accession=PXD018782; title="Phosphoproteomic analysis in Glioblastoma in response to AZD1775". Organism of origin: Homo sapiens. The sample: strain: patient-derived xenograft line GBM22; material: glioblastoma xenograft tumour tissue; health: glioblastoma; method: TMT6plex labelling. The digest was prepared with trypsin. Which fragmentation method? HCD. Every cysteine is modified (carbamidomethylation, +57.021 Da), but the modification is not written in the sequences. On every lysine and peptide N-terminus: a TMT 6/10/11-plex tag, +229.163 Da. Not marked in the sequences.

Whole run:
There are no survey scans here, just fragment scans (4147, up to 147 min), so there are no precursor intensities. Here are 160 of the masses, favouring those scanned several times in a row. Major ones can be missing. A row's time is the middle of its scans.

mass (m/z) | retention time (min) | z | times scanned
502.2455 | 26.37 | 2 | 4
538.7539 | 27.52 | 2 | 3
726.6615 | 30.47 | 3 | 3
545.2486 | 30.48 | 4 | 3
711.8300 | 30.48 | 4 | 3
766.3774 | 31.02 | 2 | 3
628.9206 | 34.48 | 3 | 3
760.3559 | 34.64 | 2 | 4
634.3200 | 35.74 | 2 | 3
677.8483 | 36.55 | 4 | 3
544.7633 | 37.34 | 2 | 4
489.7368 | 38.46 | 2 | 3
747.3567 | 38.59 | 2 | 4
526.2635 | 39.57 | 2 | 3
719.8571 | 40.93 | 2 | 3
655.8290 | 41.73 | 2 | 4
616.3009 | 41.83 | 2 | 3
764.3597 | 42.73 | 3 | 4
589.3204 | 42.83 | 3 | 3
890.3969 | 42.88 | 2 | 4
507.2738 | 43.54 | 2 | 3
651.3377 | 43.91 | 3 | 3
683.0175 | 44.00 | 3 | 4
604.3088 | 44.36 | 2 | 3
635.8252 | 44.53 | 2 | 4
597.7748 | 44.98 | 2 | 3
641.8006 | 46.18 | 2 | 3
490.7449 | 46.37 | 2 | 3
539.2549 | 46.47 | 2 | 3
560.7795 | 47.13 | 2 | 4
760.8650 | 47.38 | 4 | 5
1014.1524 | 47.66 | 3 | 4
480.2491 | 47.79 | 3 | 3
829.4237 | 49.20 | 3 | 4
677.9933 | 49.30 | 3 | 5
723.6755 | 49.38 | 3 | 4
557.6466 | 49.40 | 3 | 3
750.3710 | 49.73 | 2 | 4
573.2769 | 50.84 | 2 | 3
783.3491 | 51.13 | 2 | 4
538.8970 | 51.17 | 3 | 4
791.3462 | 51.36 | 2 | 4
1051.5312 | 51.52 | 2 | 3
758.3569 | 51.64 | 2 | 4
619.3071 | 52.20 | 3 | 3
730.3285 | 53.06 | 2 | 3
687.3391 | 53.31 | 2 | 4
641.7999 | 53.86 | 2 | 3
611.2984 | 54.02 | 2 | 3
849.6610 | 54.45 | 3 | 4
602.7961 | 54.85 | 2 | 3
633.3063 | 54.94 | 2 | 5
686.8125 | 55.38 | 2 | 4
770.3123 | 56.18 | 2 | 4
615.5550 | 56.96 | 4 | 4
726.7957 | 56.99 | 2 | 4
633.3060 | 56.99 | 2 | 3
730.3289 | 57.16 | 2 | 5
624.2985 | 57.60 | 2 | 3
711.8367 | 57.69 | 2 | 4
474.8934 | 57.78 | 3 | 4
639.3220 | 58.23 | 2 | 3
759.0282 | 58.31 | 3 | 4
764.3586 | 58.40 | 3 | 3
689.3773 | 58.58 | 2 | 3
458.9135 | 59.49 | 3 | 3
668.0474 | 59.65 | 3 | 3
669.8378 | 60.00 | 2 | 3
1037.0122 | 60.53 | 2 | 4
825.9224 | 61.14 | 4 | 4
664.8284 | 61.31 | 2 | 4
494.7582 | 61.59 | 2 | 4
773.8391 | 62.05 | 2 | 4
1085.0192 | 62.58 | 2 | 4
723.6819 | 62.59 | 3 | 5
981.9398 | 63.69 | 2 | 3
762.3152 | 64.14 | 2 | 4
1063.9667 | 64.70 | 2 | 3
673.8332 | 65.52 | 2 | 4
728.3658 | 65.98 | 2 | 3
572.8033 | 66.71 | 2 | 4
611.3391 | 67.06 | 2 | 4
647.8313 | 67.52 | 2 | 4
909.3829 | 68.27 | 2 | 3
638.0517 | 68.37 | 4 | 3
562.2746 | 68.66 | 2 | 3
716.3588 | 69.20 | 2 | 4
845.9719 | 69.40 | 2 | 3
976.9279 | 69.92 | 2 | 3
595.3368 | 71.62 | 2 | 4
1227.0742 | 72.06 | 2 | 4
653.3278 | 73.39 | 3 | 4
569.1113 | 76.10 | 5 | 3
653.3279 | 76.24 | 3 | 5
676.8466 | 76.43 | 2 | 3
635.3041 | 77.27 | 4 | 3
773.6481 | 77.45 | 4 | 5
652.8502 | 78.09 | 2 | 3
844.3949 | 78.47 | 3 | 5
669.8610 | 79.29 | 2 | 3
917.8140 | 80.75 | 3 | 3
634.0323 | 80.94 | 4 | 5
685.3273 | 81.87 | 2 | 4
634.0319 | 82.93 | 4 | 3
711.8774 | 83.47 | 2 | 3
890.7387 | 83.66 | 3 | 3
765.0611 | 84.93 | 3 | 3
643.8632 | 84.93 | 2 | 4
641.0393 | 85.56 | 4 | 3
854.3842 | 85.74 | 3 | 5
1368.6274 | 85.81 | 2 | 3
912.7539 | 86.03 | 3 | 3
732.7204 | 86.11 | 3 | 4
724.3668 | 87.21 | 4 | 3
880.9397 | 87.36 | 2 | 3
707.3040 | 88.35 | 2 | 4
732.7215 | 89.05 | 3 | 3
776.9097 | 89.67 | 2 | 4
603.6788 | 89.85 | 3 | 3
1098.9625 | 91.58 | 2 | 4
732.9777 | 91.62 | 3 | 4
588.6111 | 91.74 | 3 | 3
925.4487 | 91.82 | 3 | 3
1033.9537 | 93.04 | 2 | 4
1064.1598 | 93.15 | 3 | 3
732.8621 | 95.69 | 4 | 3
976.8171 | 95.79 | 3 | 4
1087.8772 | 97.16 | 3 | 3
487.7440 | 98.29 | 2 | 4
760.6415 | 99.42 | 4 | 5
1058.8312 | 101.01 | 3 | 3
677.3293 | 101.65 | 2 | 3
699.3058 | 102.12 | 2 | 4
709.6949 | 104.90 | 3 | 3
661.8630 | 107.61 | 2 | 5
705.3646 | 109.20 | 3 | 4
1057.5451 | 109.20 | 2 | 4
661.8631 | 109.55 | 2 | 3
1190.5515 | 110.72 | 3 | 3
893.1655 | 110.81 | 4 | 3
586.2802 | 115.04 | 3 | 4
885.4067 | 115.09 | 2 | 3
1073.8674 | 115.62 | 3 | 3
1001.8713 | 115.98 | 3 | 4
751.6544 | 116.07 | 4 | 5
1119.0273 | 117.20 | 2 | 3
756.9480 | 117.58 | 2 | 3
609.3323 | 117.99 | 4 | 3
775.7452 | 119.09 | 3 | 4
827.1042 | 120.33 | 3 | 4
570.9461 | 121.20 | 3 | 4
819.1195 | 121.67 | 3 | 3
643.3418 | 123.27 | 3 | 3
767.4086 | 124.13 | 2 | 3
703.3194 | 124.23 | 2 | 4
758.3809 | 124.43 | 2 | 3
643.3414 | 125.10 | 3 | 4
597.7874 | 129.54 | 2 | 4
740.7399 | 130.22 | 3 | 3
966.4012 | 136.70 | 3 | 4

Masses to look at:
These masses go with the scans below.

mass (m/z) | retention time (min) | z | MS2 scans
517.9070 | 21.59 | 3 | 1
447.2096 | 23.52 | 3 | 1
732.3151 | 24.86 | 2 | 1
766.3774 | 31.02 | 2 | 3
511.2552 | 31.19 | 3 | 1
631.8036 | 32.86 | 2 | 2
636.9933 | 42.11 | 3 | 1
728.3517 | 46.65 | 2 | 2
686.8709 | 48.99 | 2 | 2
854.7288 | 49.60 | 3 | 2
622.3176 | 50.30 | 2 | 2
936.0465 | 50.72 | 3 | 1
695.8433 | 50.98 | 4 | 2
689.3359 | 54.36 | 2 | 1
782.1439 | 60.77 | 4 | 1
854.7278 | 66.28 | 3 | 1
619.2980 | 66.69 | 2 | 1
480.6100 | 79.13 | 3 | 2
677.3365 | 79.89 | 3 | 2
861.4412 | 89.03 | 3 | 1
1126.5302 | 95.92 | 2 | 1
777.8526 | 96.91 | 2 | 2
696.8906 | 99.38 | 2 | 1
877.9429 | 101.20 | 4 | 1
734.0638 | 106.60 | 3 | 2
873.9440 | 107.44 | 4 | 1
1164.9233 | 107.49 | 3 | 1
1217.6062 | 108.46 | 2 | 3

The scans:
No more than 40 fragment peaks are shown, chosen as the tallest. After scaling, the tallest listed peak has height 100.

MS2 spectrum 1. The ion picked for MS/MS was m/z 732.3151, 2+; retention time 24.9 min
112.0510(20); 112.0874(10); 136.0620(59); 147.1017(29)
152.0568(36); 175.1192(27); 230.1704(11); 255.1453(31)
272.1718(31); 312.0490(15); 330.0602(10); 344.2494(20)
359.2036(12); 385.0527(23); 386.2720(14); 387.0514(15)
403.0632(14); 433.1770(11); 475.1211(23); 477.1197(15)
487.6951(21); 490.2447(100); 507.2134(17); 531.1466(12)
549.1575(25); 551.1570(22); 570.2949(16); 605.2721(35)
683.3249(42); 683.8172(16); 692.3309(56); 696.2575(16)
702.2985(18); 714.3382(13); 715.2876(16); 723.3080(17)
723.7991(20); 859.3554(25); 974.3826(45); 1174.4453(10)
Potential peptides:
* RDY(ph)DDMSPR | 99%
Labelled peaks: Imm-R-17 (112.0874), y1 (175.1192), cleaved tag (230.1704), y2-17 (255.1453), y2 (272.1718), y3 (359.2036), b1 (386.2720), b5^2 (487.6951), y4 (490.2447), y5 (605.2721), precursor-98^2 (683.3249), precursor-18^2 (723.3080), precursor-17^2 (723.7991), b4 (859.3554), b5 (974.3826), b7-18 (1174.4453)

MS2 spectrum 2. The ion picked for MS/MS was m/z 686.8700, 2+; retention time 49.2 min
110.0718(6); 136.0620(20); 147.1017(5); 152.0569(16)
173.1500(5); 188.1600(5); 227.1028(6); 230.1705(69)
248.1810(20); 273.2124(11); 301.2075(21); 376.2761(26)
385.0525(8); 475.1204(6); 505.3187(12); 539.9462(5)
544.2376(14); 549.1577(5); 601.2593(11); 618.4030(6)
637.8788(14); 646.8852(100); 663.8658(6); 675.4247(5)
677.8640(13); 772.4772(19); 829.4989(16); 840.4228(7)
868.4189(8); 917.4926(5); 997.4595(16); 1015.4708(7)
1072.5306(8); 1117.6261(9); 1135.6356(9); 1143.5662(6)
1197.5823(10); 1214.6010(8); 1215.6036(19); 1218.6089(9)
Potential peptides:
* AY(ph)GPGLEK | 99%
Labelled peaks: cleaved tag (230.1705), a1 (273.2124), b1 (301.2075), y1 (376.2761), y2 (505.3187), b2 (544.2376), b3 (601.2593), y3 (618.4030), precursor-98^2 (637.8788), y4 (675.4247), precursor-18^2 (677.8640), y5 (772.4772), y6 (829.4989), a6 (840.4228), b6 (868.4189), b7 (997.4595), y7 (1072.5306)

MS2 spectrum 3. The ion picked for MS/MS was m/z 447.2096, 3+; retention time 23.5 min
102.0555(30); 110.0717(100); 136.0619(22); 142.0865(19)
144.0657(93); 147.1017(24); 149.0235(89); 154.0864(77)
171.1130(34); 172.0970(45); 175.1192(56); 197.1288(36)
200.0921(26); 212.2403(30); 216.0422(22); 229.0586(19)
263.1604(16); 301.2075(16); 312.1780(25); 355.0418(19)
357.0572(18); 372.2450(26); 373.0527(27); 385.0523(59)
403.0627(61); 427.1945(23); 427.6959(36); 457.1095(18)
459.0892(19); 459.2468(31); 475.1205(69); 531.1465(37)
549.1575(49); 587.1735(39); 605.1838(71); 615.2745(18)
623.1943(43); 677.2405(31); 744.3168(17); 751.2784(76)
Potential peptides:
* AAY(ph)EHFHR | 99%
Labelled peaks: Imm-E (102.0555), Imm-H (110.0717), y1 (175.1192), Imm-Y(ph) (216.0422), b1 (301.2075), y2 (312.1780), b2 (372.2450), y3 (459.2468), b3 (615.2745), b4 (744.3168)

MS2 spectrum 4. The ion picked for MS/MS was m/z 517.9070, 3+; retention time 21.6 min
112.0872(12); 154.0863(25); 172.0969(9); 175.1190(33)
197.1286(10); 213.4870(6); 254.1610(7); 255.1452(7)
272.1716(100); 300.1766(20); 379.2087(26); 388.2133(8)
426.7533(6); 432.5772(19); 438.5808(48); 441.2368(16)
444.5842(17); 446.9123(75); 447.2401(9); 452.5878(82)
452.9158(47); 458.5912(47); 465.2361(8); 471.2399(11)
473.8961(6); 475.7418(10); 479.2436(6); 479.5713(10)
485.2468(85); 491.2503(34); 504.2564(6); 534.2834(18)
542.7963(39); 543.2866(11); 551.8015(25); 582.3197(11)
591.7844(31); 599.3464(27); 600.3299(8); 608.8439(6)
Potential peptides:
* SRGS(ph)PRYS(ph)PR | 65%
* S(ph)RGSPRYS(ph)PR | 20%
Too few site-determining ions to place the modification firmly.
Labelled peaks (top candidate): Imm-R-17 (112.0872), y1 (175.1190), y2-18 (254.1610), y2-17 (255.1452), y2 (272.1716), b4-98^2 (300.1766), y6-98^2 (379.2087), b6-98^2 (426.7533), b6^2 (475.7418), precursor-98^3 (485.2468), y4-98 (504.2564), b8-98^2 (591.7844), b4-98 (599.3464)

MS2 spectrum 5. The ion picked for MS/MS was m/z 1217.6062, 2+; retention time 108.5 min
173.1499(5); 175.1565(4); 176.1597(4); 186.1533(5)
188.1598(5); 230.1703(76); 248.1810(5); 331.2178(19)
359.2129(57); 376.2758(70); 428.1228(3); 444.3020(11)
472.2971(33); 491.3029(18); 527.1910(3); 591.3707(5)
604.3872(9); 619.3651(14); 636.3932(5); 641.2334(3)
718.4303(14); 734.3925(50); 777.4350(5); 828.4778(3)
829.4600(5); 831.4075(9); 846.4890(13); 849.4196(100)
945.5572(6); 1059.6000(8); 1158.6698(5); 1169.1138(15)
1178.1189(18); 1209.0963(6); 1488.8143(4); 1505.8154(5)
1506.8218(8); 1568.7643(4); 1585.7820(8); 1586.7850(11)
Potential peptides:
* ELFDDPSY(ph)VNVQNLDK | 90%
* ELFDDPS(ph)YVNVQNLDK | 10%
Too few site-determining ions to place the modification firmly.
Labelled peaks (top candidate): cleaved tag (230.1703), a1 (331.2178), b1 (359.2129), y1 (376.2758), int(PSY(ph)) (428.1228), a2 (444.3020), b2 (472.2971), y2 (491.3029), int(PSY(ph)V) (527.1910), a3 (591.3707), y3 (604.3872), b3 (619.3651), int(PSY(ph)VN) (641.2334), y4 (718.4303), b4 (734.3925), y5-18 (828.4778), y5-17 (829.4600), b5-18 (831.4075), y5 (846.4890), b5 (849.4196), y6 (945.5572), y7 (1059.6000), y8 (1158.6698), precursor-17^2 (1209.0963), y11-17 (1568.7643), y11 (1585.7820), y11 isotope (1586.7850)

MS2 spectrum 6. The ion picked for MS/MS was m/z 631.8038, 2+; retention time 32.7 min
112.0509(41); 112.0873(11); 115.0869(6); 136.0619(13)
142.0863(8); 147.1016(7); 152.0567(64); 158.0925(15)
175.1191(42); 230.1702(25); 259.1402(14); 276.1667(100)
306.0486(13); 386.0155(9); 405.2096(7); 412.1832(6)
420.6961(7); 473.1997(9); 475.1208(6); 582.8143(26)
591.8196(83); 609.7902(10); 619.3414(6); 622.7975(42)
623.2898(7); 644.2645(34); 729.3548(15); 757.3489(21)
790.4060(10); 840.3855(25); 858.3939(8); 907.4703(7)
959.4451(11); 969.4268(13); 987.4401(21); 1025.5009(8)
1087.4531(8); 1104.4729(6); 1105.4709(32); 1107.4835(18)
Potential peptides:
* Y(ph)GNLTETR | 99%
Labelled peaks: Imm-R-17 (112.0873), y1-17 (158.0925), y1 (175.1191), cleaved tag (230.1702), y2-17 (259.1402), y2 (276.1667), y3 (405.2096), b1 (473.1997), precursor-98^2 (582.8143), y5 (619.3414), precursor-18^2 (622.7975), precursor-17^2 (623.2898), b3 (644.2645), a4 (729.3548), b4 (757.3489), y7 (790.4060), b5-18 (840.3855), b5 (858.3939), a6 (959.4451), b6-18 (969.4268), b6 (987.4401)

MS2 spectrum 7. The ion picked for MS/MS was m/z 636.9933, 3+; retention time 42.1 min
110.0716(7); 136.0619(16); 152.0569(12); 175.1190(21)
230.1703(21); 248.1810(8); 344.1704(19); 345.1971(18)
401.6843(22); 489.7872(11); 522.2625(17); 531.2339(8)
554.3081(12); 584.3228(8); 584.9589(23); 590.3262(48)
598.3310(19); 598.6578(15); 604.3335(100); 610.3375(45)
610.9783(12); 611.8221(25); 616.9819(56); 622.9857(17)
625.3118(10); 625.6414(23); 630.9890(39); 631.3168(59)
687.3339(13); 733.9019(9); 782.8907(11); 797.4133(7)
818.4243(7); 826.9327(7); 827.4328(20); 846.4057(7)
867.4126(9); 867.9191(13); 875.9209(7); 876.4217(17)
Potential peptides:
* DKFEEDRIY(ph)R | 99%
Labelled peaks: y1 (175.1190), cleaved tag (230.1703), y4^2 (344.1704), b1 (345.1971), y5^2 (401.6843), b4^2 (489.7872), y9^3 (522.2625), y3 (531.2339), b5^2 (554.3081), precursor-98^3 (604.3335), b6^2 (611.8221), precursor-18^3 (630.9890), precursor-17^3 (631.3168), y4 (687.3339), y9^2 (782.8907)

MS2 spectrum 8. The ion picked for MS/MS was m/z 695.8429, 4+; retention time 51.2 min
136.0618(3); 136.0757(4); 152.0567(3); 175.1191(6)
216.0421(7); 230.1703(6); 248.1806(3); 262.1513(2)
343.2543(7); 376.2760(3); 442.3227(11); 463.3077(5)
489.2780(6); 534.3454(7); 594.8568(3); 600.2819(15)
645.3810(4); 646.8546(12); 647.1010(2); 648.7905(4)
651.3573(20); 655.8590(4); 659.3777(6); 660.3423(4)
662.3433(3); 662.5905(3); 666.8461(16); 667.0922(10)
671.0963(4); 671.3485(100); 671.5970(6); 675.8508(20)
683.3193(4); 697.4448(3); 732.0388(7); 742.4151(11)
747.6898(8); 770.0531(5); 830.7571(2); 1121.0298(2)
Potential peptides:
* LVPTGPTHREPS(ph)PVRY(ph)DNLSR | 90%
Labelled peaks: Imm-Y (136.0757), y1 (175.1191), Imm-Y(ph) (216.0421), cleaved tag (230.1703), y2 (262.1513), b1 (343.2543), b2 (442.3227), y4 (489.2780), b9^2 (594.8568), y9^2 (600.2819), b10^2 (659.3777), precursor-98^4 (671.3485), precursor-98^4 isotope (671.5970), y11-98^2 (683.3193), b5 (697.4448), b12-98^2 (742.4151), y19-98^2 (1121.0298)

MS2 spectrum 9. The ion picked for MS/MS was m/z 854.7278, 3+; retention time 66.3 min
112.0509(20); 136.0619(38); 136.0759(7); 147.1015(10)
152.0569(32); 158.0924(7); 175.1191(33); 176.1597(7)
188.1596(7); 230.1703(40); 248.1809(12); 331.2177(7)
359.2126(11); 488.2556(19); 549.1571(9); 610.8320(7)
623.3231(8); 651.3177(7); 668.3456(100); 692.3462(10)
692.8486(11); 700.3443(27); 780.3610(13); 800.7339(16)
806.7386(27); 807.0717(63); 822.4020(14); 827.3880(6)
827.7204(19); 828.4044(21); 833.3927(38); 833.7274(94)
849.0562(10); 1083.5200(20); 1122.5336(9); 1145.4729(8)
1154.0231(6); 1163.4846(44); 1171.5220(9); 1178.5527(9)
Potential peptides:
* EEYEM(ox)KDPTNGY(ph)YNVR | 50%
* EEYEM(ox)KDPTNGYY(ph)NVR | 40%
Too few site-determining ions to place the modification firmly.
Labelled peaks (top candidate): Imm-Y (136.0759), y1-17 (158.0924), y1 (175.1191), cleaved tag (230.1703), a1 (331.2177), b1 (359.2126), b2 (488.2556), a3 (623.3231), b3 (651.3177), b7^2 (700.3443), b4 (780.3610), precursor-64^3 (833.3927), precursor-64^3 isotope (833.7274), precursor-17^3 (849.0562), y9-18 (1145.4729), y9 (1163.4846)

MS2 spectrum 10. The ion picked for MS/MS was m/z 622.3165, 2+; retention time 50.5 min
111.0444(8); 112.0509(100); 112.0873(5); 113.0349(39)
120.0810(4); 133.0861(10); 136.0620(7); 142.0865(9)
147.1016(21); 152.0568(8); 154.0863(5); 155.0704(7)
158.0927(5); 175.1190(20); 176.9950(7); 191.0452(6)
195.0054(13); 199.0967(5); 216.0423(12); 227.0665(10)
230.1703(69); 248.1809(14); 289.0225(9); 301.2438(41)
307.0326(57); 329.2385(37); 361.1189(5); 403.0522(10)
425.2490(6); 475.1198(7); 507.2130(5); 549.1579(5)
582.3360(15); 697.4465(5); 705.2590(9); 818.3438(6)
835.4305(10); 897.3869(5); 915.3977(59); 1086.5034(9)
Potential peptides:
* VPLSAY(ph)ER | 90%
Labelled peaks: Imm-R-17 (112.0873), y1-17 (158.0927), y1 (175.1190), Imm-Y(ph) (216.0423), cleaved tag (230.1703), a1 (301.2438), b1 (329.2385), b5 (697.4465), y5 (705.2590), y6 (818.3438), y7-18 (897.3869), y7 (915.3977)

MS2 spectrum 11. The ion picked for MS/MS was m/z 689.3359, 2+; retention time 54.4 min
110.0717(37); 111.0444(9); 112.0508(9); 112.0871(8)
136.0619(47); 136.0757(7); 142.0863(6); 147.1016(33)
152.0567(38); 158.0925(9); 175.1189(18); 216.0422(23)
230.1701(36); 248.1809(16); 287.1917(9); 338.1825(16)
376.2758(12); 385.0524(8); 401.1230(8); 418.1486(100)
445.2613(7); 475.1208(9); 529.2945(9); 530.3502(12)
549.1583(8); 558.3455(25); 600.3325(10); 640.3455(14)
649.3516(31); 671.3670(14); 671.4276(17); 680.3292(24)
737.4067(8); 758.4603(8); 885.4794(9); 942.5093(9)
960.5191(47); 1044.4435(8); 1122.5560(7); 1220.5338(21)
Potential peptides:
* GTGLLSSDY(ph)R | 99%
Labelled peaks: Imm-R-17 (112.0871), Imm-Y (136.0757), y1-17 (158.0925), y1 (175.1189), Imm-Y(ph) (216.0422), cleaved tag (230.1701), b1 (287.1917), y2-17 (401.1230), y2 (418.1486), b3 (445.2613), a4 (530.3502), b4 (558.3455), precursor-98^2 (640.3455), b5 (671.4276), precursor-18^2 (680.3292), b6 (758.4603), b8-18 (942.5093), b8 (960.5191)

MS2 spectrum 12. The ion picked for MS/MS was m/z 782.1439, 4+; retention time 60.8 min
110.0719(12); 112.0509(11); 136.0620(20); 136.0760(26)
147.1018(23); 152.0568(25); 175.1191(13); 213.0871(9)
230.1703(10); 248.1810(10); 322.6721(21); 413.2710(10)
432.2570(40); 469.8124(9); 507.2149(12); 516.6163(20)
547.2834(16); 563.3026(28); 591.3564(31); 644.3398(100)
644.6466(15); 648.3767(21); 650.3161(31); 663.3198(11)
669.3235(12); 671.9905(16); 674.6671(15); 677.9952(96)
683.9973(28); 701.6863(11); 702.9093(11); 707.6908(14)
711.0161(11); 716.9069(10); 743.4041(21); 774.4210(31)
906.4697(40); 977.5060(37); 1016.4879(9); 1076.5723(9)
Potential peptides:
* KTHIQDNHDGTY(ph)TVAYVPDVTGR | 75%
* KTHIQDNHDGTYT(ph)VAYVPDVTGR | 15%
* KTHIQDNHDGT(ph)YTVAYVPDVTGR | 10%
Too few site-determining ions to place the modification firmly.
Labelled peaks (top candidate): Imm-H (110.0719), Imm-Y (136.0760), y1 (175.1191), int(PD) (213.0871), cleaved tag (230.1703), y6^2 (322.6721), b3^2 (413.2710), y4 (432.2570), b4^2 (469.8124), b9^3 (516.6163), y5 (547.2834), b6^2 (591.3564), y6 (644.3398), b7^2 (648.3767), b12^3 (650.3161), b13^3 (683.9973), b8^2 (716.9069), y7 (743.4041), b9^2 (774.4210), y8 (906.4697), y9 (977.5060), b13-18^2 (1016.4879), y10 (1076.5723)

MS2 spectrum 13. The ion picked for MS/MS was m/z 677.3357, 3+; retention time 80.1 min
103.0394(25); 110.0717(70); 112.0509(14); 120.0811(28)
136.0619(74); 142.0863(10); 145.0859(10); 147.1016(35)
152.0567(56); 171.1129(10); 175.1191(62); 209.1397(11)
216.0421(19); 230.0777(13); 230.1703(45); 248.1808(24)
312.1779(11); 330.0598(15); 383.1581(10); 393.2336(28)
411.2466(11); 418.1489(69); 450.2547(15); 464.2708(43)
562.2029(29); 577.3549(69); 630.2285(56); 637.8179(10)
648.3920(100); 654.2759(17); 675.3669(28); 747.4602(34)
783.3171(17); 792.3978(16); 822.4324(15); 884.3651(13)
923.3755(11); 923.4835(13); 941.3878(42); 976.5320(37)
Potential peptides:
* YAIAVNDLGTEY(ph)VHR | 99%
Labelled peaks: Imm-H (110.0717), int(AV) (171.1129), y1 (175.1191), Imm-Y(ph) (216.0421), int(ND) (230.0777), cleaved tag (230.1703), y2 (312.1779), y5-18^2 (383.1581), b1 (393.2336), y3 (411.2466), b2 (464.2708), b3 (577.3549), b4 (648.3920), y4 (654.2759), b5 (747.4602), y5 (783.3171), y6 (884.3651), y7-18 (923.3755), y7 (941.3878), b7 (976.5320)

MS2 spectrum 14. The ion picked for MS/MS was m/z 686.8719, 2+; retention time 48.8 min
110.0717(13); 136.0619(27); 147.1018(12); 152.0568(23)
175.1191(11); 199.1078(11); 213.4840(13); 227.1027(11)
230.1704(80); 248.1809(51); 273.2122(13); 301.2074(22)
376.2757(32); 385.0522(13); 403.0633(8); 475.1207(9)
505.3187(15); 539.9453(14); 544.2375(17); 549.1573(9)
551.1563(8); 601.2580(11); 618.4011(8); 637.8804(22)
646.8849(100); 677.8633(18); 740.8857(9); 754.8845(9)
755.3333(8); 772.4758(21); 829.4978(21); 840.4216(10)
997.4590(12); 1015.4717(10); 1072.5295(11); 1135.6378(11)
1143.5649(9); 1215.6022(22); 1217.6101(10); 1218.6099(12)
The same precursor as scan 2 and at about the same time. Shared peaks include scan 2's b3, b7, y1, y2, y3, y5, y6 and y7.
Potential peptides:
* AY(ph)GPGLEK | 99%
Labelled peaks: cleaved tag (230.1704), a1 (273.2122), b1 (301.2074), y1 (376.2757), y2 (505.3187), b2 (544.2375), b3 (601.2580), y3 (618.4011), precursor-98^2 (637.8804), precursor-18^2 (677.8633), b5 (755.3333), y5 (772.4758), y6 (829.4978), b7 (997.4590), y7 (1072.5295)

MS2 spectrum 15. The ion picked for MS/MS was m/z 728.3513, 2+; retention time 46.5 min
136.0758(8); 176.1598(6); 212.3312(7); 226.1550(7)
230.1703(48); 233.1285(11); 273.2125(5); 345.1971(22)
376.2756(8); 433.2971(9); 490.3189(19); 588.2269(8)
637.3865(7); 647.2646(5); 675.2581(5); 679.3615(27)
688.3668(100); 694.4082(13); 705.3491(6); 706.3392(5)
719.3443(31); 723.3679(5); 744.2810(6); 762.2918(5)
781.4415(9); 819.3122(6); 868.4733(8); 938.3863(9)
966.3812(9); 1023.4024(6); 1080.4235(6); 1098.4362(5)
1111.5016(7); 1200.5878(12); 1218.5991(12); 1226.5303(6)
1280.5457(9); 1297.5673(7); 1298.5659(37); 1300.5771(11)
Potential peptides:
* DY(ph)SSGFGGK | 99%
Labelled peaks: Imm-Y (136.0758), cleaved tag (230.1703), b1 (345.1971), y1 (376.2756), y2 (433.2971), y3 (490.3189), b2 (588.2269), y4 (637.3865), a3 (647.2646), b3 (675.2581), precursor-98^2 (679.3615), y5 (694.4082), precursor-18^2 (719.3443), b4-18 (744.2810), b4 (762.2918), y6 (781.4415), b5 (819.3122), y7 (868.4733), a6 (938.3863), b6 (966.3812), b7 (1023.4024), b8 (1080.4235), y8 (1111.5016)

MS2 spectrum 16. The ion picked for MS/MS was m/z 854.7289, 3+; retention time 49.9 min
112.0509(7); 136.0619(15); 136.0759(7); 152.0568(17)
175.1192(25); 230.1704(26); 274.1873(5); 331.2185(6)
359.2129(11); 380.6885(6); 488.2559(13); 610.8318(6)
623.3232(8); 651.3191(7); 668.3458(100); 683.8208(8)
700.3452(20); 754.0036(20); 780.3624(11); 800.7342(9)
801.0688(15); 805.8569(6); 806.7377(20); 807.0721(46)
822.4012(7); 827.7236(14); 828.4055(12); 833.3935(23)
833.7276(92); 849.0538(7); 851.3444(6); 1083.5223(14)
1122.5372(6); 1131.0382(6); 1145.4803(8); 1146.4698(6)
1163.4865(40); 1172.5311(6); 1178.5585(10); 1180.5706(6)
Potential peptides:
* EEYEM(ox)KDPTNGYY(ph)NVR | 50%
* EEYEM(ox)KDPTNGY(ph)YNVR | 50%
Too few site-determining ions to place the modification firmly.
Labelled peaks (top candidate): Imm-Y (136.0759), y1 (175.1192), cleaved tag (230.1704), y2 (274.1873), a1 (331.2185), b1 (359.2129), b2 (488.2559), a3 (623.3232), b3 (651.3191), b7^2 (700.3452), b4 (780.3624), precursor-64^3 (833.3935), precursor-17^3 (849.0538), y6 (851.3444), y9-18 (1145.4803), y9-17 (1146.4698), y9 (1163.4865)

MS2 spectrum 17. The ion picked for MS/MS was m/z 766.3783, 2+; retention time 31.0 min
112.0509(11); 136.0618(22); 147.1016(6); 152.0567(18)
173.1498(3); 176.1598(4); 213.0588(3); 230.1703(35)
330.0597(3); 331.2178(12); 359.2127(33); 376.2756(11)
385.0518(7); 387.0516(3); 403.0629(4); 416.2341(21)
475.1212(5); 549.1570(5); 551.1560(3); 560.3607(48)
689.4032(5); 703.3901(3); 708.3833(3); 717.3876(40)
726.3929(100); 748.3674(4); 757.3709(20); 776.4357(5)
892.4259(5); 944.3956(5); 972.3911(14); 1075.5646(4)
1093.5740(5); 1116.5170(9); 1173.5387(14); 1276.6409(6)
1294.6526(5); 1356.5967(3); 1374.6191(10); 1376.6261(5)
Potential peptides:
* EGPY(ph)SEPSK | 99%
Labelled peaks: cleaved tag (230.1703), a1 (331.2178), b1 (359.2127), y1 (376.2756), b2 (416.2341), y3 (560.3607), y4 (689.4032), precursor-98^2 (717.3876), precursor-18^2 (757.3709), y5 (776.4357), a6 (944.3956), b6 (972.3911), y7 (1116.5170), y8 (1173.5387)

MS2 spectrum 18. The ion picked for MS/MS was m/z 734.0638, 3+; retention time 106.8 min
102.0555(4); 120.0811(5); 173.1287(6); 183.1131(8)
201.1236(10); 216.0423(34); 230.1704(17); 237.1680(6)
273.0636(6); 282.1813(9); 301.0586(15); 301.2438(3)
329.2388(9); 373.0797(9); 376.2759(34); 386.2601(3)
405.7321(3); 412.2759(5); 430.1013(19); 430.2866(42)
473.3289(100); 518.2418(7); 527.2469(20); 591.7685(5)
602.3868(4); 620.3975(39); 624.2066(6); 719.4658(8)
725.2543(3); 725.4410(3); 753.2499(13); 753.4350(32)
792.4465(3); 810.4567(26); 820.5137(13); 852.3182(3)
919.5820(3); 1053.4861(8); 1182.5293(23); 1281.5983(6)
Potential peptides:
* VTPPEGY(ph)EVVTVFPK | 99%
Labelled peaks: Imm-E (102.0555), Imm-F (120.0811), int(VT-28) (173.1287), int(VT-18) (183.1131), int(VT) (201.1236), Imm-Y(ph) (216.0423), cleaved tag (230.1704), y2^2 (237.1680), int(GY(ph)-28) (273.0636), int(GY(ph)) (301.0586), a1 (301.2438), b1 (329.2388), int(Y(ph)E) (373.0797), y1 (376.2759), b2-18 (412.2759), int(EGY(ph)) (430.1013), b2 (430.2866), y2 (473.3289), y3-18 (602.3868), y3 (620.3975), int(PPEGY(ph)) (624.2066), y4 (719.4658), a5 (725.4410), int(PPEGY(ph)E) (753.2499), b5 (753.4350), b6-18 (792.4465), b6 (810.4567), y5 (820.5137), y6 (919.5820), b7 (1053.4861), b8 (1182.5293), b9 (1281.5983)

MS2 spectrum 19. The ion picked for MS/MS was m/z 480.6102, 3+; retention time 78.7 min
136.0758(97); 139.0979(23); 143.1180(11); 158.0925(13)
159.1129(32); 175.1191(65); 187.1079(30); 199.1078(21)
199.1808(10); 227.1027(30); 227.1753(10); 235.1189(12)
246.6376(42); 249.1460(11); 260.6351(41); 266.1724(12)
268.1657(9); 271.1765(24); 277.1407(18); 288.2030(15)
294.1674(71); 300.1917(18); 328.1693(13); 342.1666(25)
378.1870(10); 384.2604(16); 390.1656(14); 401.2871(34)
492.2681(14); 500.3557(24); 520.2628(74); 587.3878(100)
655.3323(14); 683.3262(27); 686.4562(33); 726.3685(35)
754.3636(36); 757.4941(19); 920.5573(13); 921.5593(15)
Potential peptides: unidentified

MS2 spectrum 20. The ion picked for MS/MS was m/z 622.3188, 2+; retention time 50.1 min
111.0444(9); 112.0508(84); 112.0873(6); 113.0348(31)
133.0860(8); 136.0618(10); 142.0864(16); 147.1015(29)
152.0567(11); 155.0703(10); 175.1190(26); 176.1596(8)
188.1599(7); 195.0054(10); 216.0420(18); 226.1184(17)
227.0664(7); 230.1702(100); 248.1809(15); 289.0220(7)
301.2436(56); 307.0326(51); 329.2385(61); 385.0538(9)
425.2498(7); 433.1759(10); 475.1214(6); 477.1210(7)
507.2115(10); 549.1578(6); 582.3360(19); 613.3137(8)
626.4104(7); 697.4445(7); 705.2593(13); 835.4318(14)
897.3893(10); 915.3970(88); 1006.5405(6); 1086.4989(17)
Same precursor as scan 10 and at about the same time. Recurring here: scan 10's b1, b5, y1, y5 and y7.
Potential peptides:
* VPLSAY(ph)ER | 99%
Labelled peaks: Imm-R-17 (112.0873), y1 (175.1190), Imm-Y(ph) (216.0420), cleaved tag (230.1702), a1 (301.2436), b1 (329.2385), precursor-18^2 (613.3137), b4 (626.4104), b5 (697.4445), y5 (705.2593), y7-18 (897.3893), y7 (915.3970)

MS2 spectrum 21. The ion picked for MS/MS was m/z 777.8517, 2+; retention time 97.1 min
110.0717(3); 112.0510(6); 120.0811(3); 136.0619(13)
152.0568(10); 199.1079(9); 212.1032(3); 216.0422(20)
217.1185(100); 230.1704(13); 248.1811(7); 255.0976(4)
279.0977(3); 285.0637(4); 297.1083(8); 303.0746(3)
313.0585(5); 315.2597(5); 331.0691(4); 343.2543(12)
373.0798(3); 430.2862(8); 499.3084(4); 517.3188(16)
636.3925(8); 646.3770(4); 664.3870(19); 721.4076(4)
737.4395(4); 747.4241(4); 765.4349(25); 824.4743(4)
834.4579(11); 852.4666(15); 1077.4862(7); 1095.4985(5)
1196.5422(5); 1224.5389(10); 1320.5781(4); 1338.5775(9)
Potential peptides:
* LSSFTSY(ph)ENPT | 99%
Labelled peaks: Imm-F (120.0811), y2-18 (199.1079), int(NP) (212.1032), Imm-Y(ph) (216.0422), y2 (217.1185), cleaved tag (230.1704), int(SY(ph)-28) (303.0746), int(SY(ph)-18) (313.0585), a1 (315.2597), int(SY(ph)) (331.0691), b1 (343.2543), int(Y(ph)E) (373.0798), b2 (430.2862), b3-18 (499.3084), b3 (517.3188), a4 (636.3925), b4-18 (646.3770), b4 (664.3870), a5 (737.4395), b5-18 (747.4241), b5 (765.4349), a6 (824.4743), b6-18 (834.4579), b6 (852.4666), b7-18 (1077.4862), b7 (1095.4985), a8 (1196.5422), b8 (1224.5389), b9-18 (1320.5781), b9 (1338.5775)

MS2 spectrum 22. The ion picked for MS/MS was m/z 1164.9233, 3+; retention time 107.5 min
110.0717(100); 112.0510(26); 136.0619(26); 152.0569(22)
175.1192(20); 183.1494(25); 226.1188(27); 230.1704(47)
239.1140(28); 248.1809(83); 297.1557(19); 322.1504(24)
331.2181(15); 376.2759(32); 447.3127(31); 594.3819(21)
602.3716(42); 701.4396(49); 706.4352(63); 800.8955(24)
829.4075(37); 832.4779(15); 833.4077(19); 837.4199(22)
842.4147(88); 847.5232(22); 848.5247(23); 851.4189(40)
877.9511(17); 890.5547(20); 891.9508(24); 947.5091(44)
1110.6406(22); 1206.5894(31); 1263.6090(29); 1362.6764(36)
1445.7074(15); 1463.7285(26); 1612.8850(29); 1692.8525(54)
Potential peptides:
* TTGIVMDSGDGVTHTVPIY(ph)EGYALPHAILR | 65%
* TTGIVMDSGDGVTHT(ph)VPIYEGYALPHAILR | 30%
Too few site-determining ions to place the modification firmly.
Labelled peaks (top candidate): Imm-H (110.0717), y1 (175.1192), cleaved tag (230.1704), int(TH) (239.1140), b1 (331.2181), b4 (602.3716), b5 (701.4396), y6 (706.4352), b14^2 (800.8955), b6 (832.4779), b15-18^2 (842.4147), b15^2 (851.4189), y8 (890.5547), b16-18^2 (891.9508), b7 (947.5091), y10 (1110.6406), b10 (1206.5894), b11 (1263.6090), b12 (1362.6764), b13-18 (1445.7074), b13 (1463.7285), y14 (1692.8525)

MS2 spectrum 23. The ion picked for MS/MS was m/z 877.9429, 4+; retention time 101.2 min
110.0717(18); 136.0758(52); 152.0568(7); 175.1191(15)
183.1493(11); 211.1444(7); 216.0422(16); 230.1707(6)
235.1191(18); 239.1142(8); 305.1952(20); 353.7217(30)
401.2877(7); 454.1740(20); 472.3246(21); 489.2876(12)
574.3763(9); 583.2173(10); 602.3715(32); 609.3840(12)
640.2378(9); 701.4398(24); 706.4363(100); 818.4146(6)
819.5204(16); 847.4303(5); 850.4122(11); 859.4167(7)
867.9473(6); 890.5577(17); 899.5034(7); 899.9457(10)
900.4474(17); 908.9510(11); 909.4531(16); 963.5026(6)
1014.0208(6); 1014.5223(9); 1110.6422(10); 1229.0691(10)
Potential peptides:
* TTGIVM(ox)DSGDGVTHTVPIY(ph)EGYALPHAILR | 90%
Labelled peaks: Imm-H (110.0717), Imm-Y (136.0758), y1 (175.1191), int(PI-28) (183.1493), int(PI) (211.1444), Imm-Y(ph) (216.0422), cleaved tag (230.1707), int(PH) (235.1191), int(TH) (239.1142), y5^2 (305.1952), y6^2 (353.7217), y3 (401.2877), int(PIY(ph)) (454.1740), y4 (472.3246), b3 (489.2876), a4 (574.3763), int(PIY(ph)E) (583.2173), b4 (602.3715), y5 (609.3840), int(PIY(ph)EG) (640.2378), b5 (701.4398), y6 (706.4363), y7 (819.5204), b15-18^2 (850.4122), b15^2 (859.4167), y8 (890.5577), b7-64 (899.5034), b16-18^2 (899.9457), b16-18^2 isotope (900.4474), b16^2 (908.9510), b16^2 isotope (909.4531), b7 (963.5026), b18^2 (1014.0208), b18^2 isotope (1014.5223), y10 (1110.6422)

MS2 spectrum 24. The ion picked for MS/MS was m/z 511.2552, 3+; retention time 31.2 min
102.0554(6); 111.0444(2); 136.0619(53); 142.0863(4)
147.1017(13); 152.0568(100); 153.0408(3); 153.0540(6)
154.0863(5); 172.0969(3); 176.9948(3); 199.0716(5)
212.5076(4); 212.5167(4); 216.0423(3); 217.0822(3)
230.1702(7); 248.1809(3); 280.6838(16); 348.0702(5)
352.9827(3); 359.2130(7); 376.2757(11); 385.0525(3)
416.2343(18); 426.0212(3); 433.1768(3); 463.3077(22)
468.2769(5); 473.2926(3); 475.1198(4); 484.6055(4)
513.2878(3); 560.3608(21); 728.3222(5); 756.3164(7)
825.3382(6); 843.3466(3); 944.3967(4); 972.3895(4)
The same neutral mass as scan 17, in a different charge state and at about the same time. Recurring here: that scan's b1, b2, b6, y1 and y3.
Potential peptides:
* EGPY(ph)SEPSK | 99%
Labelled peaks: Imm-E (102.0554), Imm-Y(ph) (216.0423), cleaved tag (230.1702), y3^2 (280.6838), b1 (359.2130), y1 (376.2757), b2 (416.2343), y2 (463.3077), b3 (513.2878), y3 (560.3608), a4 (728.3222), b4 (756.3164), b5-18 (825.3382), b5 (843.3466), a6 (944.3967), b6 (972.3895)

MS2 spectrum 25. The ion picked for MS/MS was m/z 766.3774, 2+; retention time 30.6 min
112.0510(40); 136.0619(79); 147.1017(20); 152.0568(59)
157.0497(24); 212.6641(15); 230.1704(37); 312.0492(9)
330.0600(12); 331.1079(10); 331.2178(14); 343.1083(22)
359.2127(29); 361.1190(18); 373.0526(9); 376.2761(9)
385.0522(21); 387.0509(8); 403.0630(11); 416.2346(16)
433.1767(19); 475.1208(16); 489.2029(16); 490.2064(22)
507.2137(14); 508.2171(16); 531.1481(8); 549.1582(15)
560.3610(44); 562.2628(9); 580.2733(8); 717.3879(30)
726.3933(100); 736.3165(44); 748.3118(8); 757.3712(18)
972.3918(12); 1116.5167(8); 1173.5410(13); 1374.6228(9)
Same precursor as scan 17 and at about the same time. Shared peaks include that scan's b1, b2, b6, y1, y3, y7 and y8.
Potential peptides:
* EGPY(ph)SEPSK | 98%
Labelled peaks: cleaved tag (230.1704), a1 (331.2178), b1 (359.2127), y1 (376.2761), b2 (416.2346), y3 (560.3610), precursor-98^2 (717.3879), precursor-18^2 (757.3712), b6 (972.3918), y7 (1116.5167), y8 (1173.5410)

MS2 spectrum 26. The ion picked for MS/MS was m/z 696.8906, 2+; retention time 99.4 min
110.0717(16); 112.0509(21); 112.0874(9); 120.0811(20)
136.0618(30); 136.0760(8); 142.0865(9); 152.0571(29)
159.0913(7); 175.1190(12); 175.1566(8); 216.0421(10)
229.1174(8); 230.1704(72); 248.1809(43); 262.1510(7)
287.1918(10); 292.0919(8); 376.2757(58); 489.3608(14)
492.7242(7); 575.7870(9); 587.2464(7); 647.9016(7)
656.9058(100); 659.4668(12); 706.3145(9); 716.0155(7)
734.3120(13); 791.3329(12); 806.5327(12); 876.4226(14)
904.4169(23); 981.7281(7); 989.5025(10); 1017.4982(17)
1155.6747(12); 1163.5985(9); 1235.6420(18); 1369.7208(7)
Potential peptides:
* GY(ph)GFGLIK | 99%
Labelled peaks: Imm-F (120.0811), Imm-Y (136.0760), Imm-Y(ph) (216.0421), cleaved tag (230.1704), b1 (287.1918), y1 (376.2757), y2 (489.3608), b3 (587.2464), precursor-98^2 (647.9016), y4 (659.4668), a4 (706.3145), b4 (734.3120), b5 (791.3329), y5 (806.5327), a6 (876.4226), b6 (904.4169), a7 (989.5025), b7 (1017.4982)

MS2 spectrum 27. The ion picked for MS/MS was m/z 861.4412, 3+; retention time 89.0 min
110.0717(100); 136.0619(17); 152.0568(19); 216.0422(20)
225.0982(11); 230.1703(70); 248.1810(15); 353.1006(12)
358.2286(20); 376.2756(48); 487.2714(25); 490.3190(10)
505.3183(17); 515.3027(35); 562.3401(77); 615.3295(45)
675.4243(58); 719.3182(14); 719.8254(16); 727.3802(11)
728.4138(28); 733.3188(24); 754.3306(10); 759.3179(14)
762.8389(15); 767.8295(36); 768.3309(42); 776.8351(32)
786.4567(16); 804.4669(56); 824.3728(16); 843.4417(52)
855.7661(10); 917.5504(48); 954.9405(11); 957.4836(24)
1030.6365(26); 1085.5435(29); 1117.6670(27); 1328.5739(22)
Potential peptides:
* QEQIDNQY(ph)HSLLELGEK | 99%
Labelled peaks: Imm-H (110.0717), Imm-Y(ph) (216.0422), int(HS) (225.0982), cleaved tag (230.1703), b1 (358.2286), y1 (376.2756), b2 (487.2714), y2 (505.3183), y3 (562.3401), b3 (615.3295), y4 (675.4243), b4 (728.4138), b9^2 (733.3188), b10-18^2 (767.8295), b10-18^2 isotope (768.3309), b10^2 (776.8351), y5-18 (786.4567), y5 (804.4669), b11-18^2 (824.3728), b5 (843.4417), precursor-17^3 (855.7661), y6 (917.5504), b6 (957.4836), y7 (1030.6365), b7 (1085.5435), y8 (1117.6670), b8 (1328.5739)

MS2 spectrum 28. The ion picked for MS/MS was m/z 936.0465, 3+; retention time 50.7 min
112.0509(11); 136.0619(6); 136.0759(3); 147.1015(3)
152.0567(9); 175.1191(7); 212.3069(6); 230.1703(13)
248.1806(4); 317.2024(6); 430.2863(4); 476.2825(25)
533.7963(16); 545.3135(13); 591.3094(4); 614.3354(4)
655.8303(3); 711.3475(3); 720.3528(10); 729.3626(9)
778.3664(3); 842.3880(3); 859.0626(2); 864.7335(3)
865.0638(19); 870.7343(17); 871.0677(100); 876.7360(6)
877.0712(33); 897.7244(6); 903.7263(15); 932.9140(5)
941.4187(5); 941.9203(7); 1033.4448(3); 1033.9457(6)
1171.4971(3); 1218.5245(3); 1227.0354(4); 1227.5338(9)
Potential peptides:
* SLDS(ph)DES(ph)EDEEDDYQQKR | 90%
Labelled peaks: Imm-Y (136.0759), y1 (175.1191), cleaved tag (230.1703), b1 (317.2024), b2 (430.2863), y5^2 (476.2825), y6^2 (533.7963), b3 (545.3135), y7^2 (591.3094), b4-98 (614.3354), y8^2 (655.8303), y9-18^2 (711.3475), y9^2 (720.3528), b5-98 (729.3626), y11^2 (842.3880), y13-98^2 (941.4187), y13-98^2 isotope (941.9203)

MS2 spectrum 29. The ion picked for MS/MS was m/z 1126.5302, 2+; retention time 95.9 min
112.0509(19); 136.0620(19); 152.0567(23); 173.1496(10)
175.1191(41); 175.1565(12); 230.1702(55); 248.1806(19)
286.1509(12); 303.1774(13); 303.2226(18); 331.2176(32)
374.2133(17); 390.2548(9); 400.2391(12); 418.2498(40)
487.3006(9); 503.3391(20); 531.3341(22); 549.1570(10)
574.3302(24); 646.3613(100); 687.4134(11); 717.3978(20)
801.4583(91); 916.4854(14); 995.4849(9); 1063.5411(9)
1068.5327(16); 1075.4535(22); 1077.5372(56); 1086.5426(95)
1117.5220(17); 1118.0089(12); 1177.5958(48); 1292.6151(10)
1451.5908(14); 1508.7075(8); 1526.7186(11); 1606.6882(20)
Potential peptides:
* TSIDAY(ph)DNFDNISLAQR | 99%
Labelled peaks: y1 (175.1191), cleaved tag (230.1702), y2-17 (286.1509), y2 (303.1774), a1 (303.2226), b1 (331.2176), y3 (374.2133), a2 (390.2548), b2-18 (400.2391), b2 (418.2498), y4 (487.3006), a3 (503.3391), b3 (531.3341), y5 (574.3302), b4 (646.3613), y6 (687.4134), b5 (717.3978), y7 (801.4583), y8 (916.4854), b7 (1075.4535), precursor-98^2 (1077.5372), precursor-18^2 (1117.5220), precursor-17^2 (1118.0089), y10 (1177.5958), y11 (1292.6151), b10 (1451.5908), y13 (1606.6882)

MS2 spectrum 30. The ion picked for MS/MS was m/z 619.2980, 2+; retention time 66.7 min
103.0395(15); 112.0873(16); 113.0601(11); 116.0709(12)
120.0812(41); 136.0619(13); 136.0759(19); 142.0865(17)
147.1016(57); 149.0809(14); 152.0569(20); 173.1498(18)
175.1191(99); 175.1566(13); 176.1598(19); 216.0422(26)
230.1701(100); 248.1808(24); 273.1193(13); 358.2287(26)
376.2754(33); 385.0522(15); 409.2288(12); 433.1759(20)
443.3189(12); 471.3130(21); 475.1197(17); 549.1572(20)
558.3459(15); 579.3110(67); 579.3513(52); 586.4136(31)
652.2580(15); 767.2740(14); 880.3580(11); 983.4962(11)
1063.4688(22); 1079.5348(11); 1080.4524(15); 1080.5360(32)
Potential peptides:
* QLSY(ph)FDR | 98%
Labelled peaks: Imm-R-17 (112.0873), Imm-F (120.0812), Imm-Y (136.0759), y1 (175.1191), Imm-Y(ph) (216.0422), cleaved tag (230.1701), y2-17 (273.1193), b1 (358.2287), a2 (443.3189), b2 (471.3130), b3 (558.3459), y5 (767.2740), y6 (880.3580), b6 (1063.4688)

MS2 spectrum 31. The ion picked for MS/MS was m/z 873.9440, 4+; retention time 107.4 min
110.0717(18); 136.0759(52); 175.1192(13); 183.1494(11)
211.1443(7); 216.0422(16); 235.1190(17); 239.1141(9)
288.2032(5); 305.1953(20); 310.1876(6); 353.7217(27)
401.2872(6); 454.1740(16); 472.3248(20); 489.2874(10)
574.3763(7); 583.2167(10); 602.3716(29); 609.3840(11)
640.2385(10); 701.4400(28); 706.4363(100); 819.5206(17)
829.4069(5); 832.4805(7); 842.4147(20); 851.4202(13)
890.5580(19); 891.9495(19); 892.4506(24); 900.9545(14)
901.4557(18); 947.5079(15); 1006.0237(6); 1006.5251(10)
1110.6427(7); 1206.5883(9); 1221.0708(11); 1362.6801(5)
Compared with scan 23, the neutral mass is about 16.00 Da lighter. The peaks in common include that scan's y4, y5, y5^2, y6, y6^2, y7, y8 and y10. Moved by the same mass, divided by the ion's charge: scan 23's b7 to 947.5079, b15^2 to 851.4202, b16^2 to 900.9545, b18^2 to 1006.0237.
Potential peptides:
* TTGIVMDSGDGVTHTVPIY(ph)EGYALPHAILR | 95%
Labelled peaks: Imm-H (110.0717), Imm-Y (136.0759), y1 (175.1192), int(PI-28) (183.1494), int(PI) (211.1443), Imm-Y(ph) (216.0422), int(PH) (235.1190), int(TH) (239.1141), y2 (288.2032), y5^2 (305.1953), y6^2 (353.7217), y3 (401.2872), int(PIY(ph)) (454.1740), y4 (472.3248), b3 (489.2874), a4 (574.3763), int(PIY(ph)E) (583.2167), b4 (602.3716), y5 (609.3840), int(PIY(ph)EG) (640.2385), b5 (701.4400), y6 (706.4363), y7 (819.5206), b6 (832.4805), b15-18^2 (842.4147), b15^2 (851.4202), y8 (890.5580), b16-18^2 (891.9495), b16-18^2 isotope (892.4506), b16^2 (900.9545), b16^2 isotope (901.4557), b7 (947.5079), b18^2 (1006.0237), b18^2 isotope (1006.5251), y10 (1110.6427), b10 (1206.5883), b12 (1362.6801)

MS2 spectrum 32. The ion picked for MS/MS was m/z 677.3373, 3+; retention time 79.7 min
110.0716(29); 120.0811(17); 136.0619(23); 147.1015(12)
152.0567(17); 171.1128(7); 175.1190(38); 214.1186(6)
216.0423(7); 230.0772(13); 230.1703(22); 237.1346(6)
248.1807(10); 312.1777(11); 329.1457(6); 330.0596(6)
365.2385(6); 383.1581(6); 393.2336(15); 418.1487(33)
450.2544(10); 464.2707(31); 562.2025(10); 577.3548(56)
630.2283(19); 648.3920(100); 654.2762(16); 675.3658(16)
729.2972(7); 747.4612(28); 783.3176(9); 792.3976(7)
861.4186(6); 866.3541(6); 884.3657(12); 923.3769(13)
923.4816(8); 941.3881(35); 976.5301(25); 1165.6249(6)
Same precursor as scan 13 and at about the same time. Recurring here: that scan's b5, b7, y1, y2, y4, y5, y6 and y7.
Potential peptides:
* YAIAVNDLGTEY(ph)VHR | 99%
Labelled peaks: Imm-H (110.0716), int(AV) (171.1128), y1 (175.1190), int(VN) (214.1186), Imm-Y(ph) (216.0423), int(ND) (230.0772), cleaved tag (230.1703), int(VH) (237.1346), y2 (312.1777), int(VND) (329.1457), a1 (365.2385), y5-18^2 (383.1581), b1 (393.2336), b2 (464.2707), b3 (577.3548), b4 (648.3920), y4 (654.2762), b5 (747.4612), y5 (783.3176), y6-18 (866.3541), y6 (884.3657), y7-18 (923.3769), y7 (941.3881), b7 (976.5301)

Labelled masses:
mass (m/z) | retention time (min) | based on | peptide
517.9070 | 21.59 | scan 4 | SRGS(ph)PRYS(ph)PR (site uncertain)
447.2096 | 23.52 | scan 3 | AAY(ph)EHFHR
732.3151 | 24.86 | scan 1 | RDY(ph)DDMSPR
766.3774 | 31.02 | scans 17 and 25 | EGPY(ph)SEPSK
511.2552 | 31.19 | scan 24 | EGPY(ph)SEPSK
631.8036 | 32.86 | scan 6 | Y(ph)GNLTETR
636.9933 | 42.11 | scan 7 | DKFEEDRIY(ph)R
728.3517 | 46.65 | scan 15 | DY(ph)SSGFGGK
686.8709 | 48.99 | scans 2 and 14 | AY(ph)GPGLEK
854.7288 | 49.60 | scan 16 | EEYEM(ox)KDPTNGYY(ph)NVR (site uncertain)
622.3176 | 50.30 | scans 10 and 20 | VPLSAY(ph)ER
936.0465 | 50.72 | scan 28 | SLDS(ph)DES(ph)EDEEDDYQQKR
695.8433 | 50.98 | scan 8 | LVPTGPTHREPS(ph)PVRY(ph)DNLSR
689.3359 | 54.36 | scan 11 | GTGLLSSDY(ph)R
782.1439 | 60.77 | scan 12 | KTHIQDNHDGTY(ph)TVAYVPDVTGR (site uncertain)
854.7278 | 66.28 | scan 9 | EEYEM(ox)KDPTNGY(ph)YNVR (site uncertain)
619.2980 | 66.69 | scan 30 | QLSY(ph)FDR
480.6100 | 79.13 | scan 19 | unknown
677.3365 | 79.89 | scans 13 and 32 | YAIAVNDLGTEY(ph)VHR
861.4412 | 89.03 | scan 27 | QEQIDNQY(ph)HSLLELGEK
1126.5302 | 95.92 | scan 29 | TSIDAY(ph)DNFDNISLAQR
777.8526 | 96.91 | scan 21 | LSSFTSY(ph)ENPT
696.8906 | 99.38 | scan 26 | GY(ph)GFGLIK
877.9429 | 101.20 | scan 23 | TTGIVM(ox)DSGDGVTHTVPIY(ph)EGYALPHAILR
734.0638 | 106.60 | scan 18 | VTPPEGY(ph)EVVTVFPK
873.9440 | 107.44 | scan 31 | TTGIVMDSGDGVTHTVPIY(ph)EGYALPHAILR
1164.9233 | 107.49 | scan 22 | TTGIVMDSGDGVTHTVPIY(ph)EGYALPHAILR (site uncertain)
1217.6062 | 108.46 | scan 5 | ELFDDPSY(ph)VNVQNLDK (site uncertain)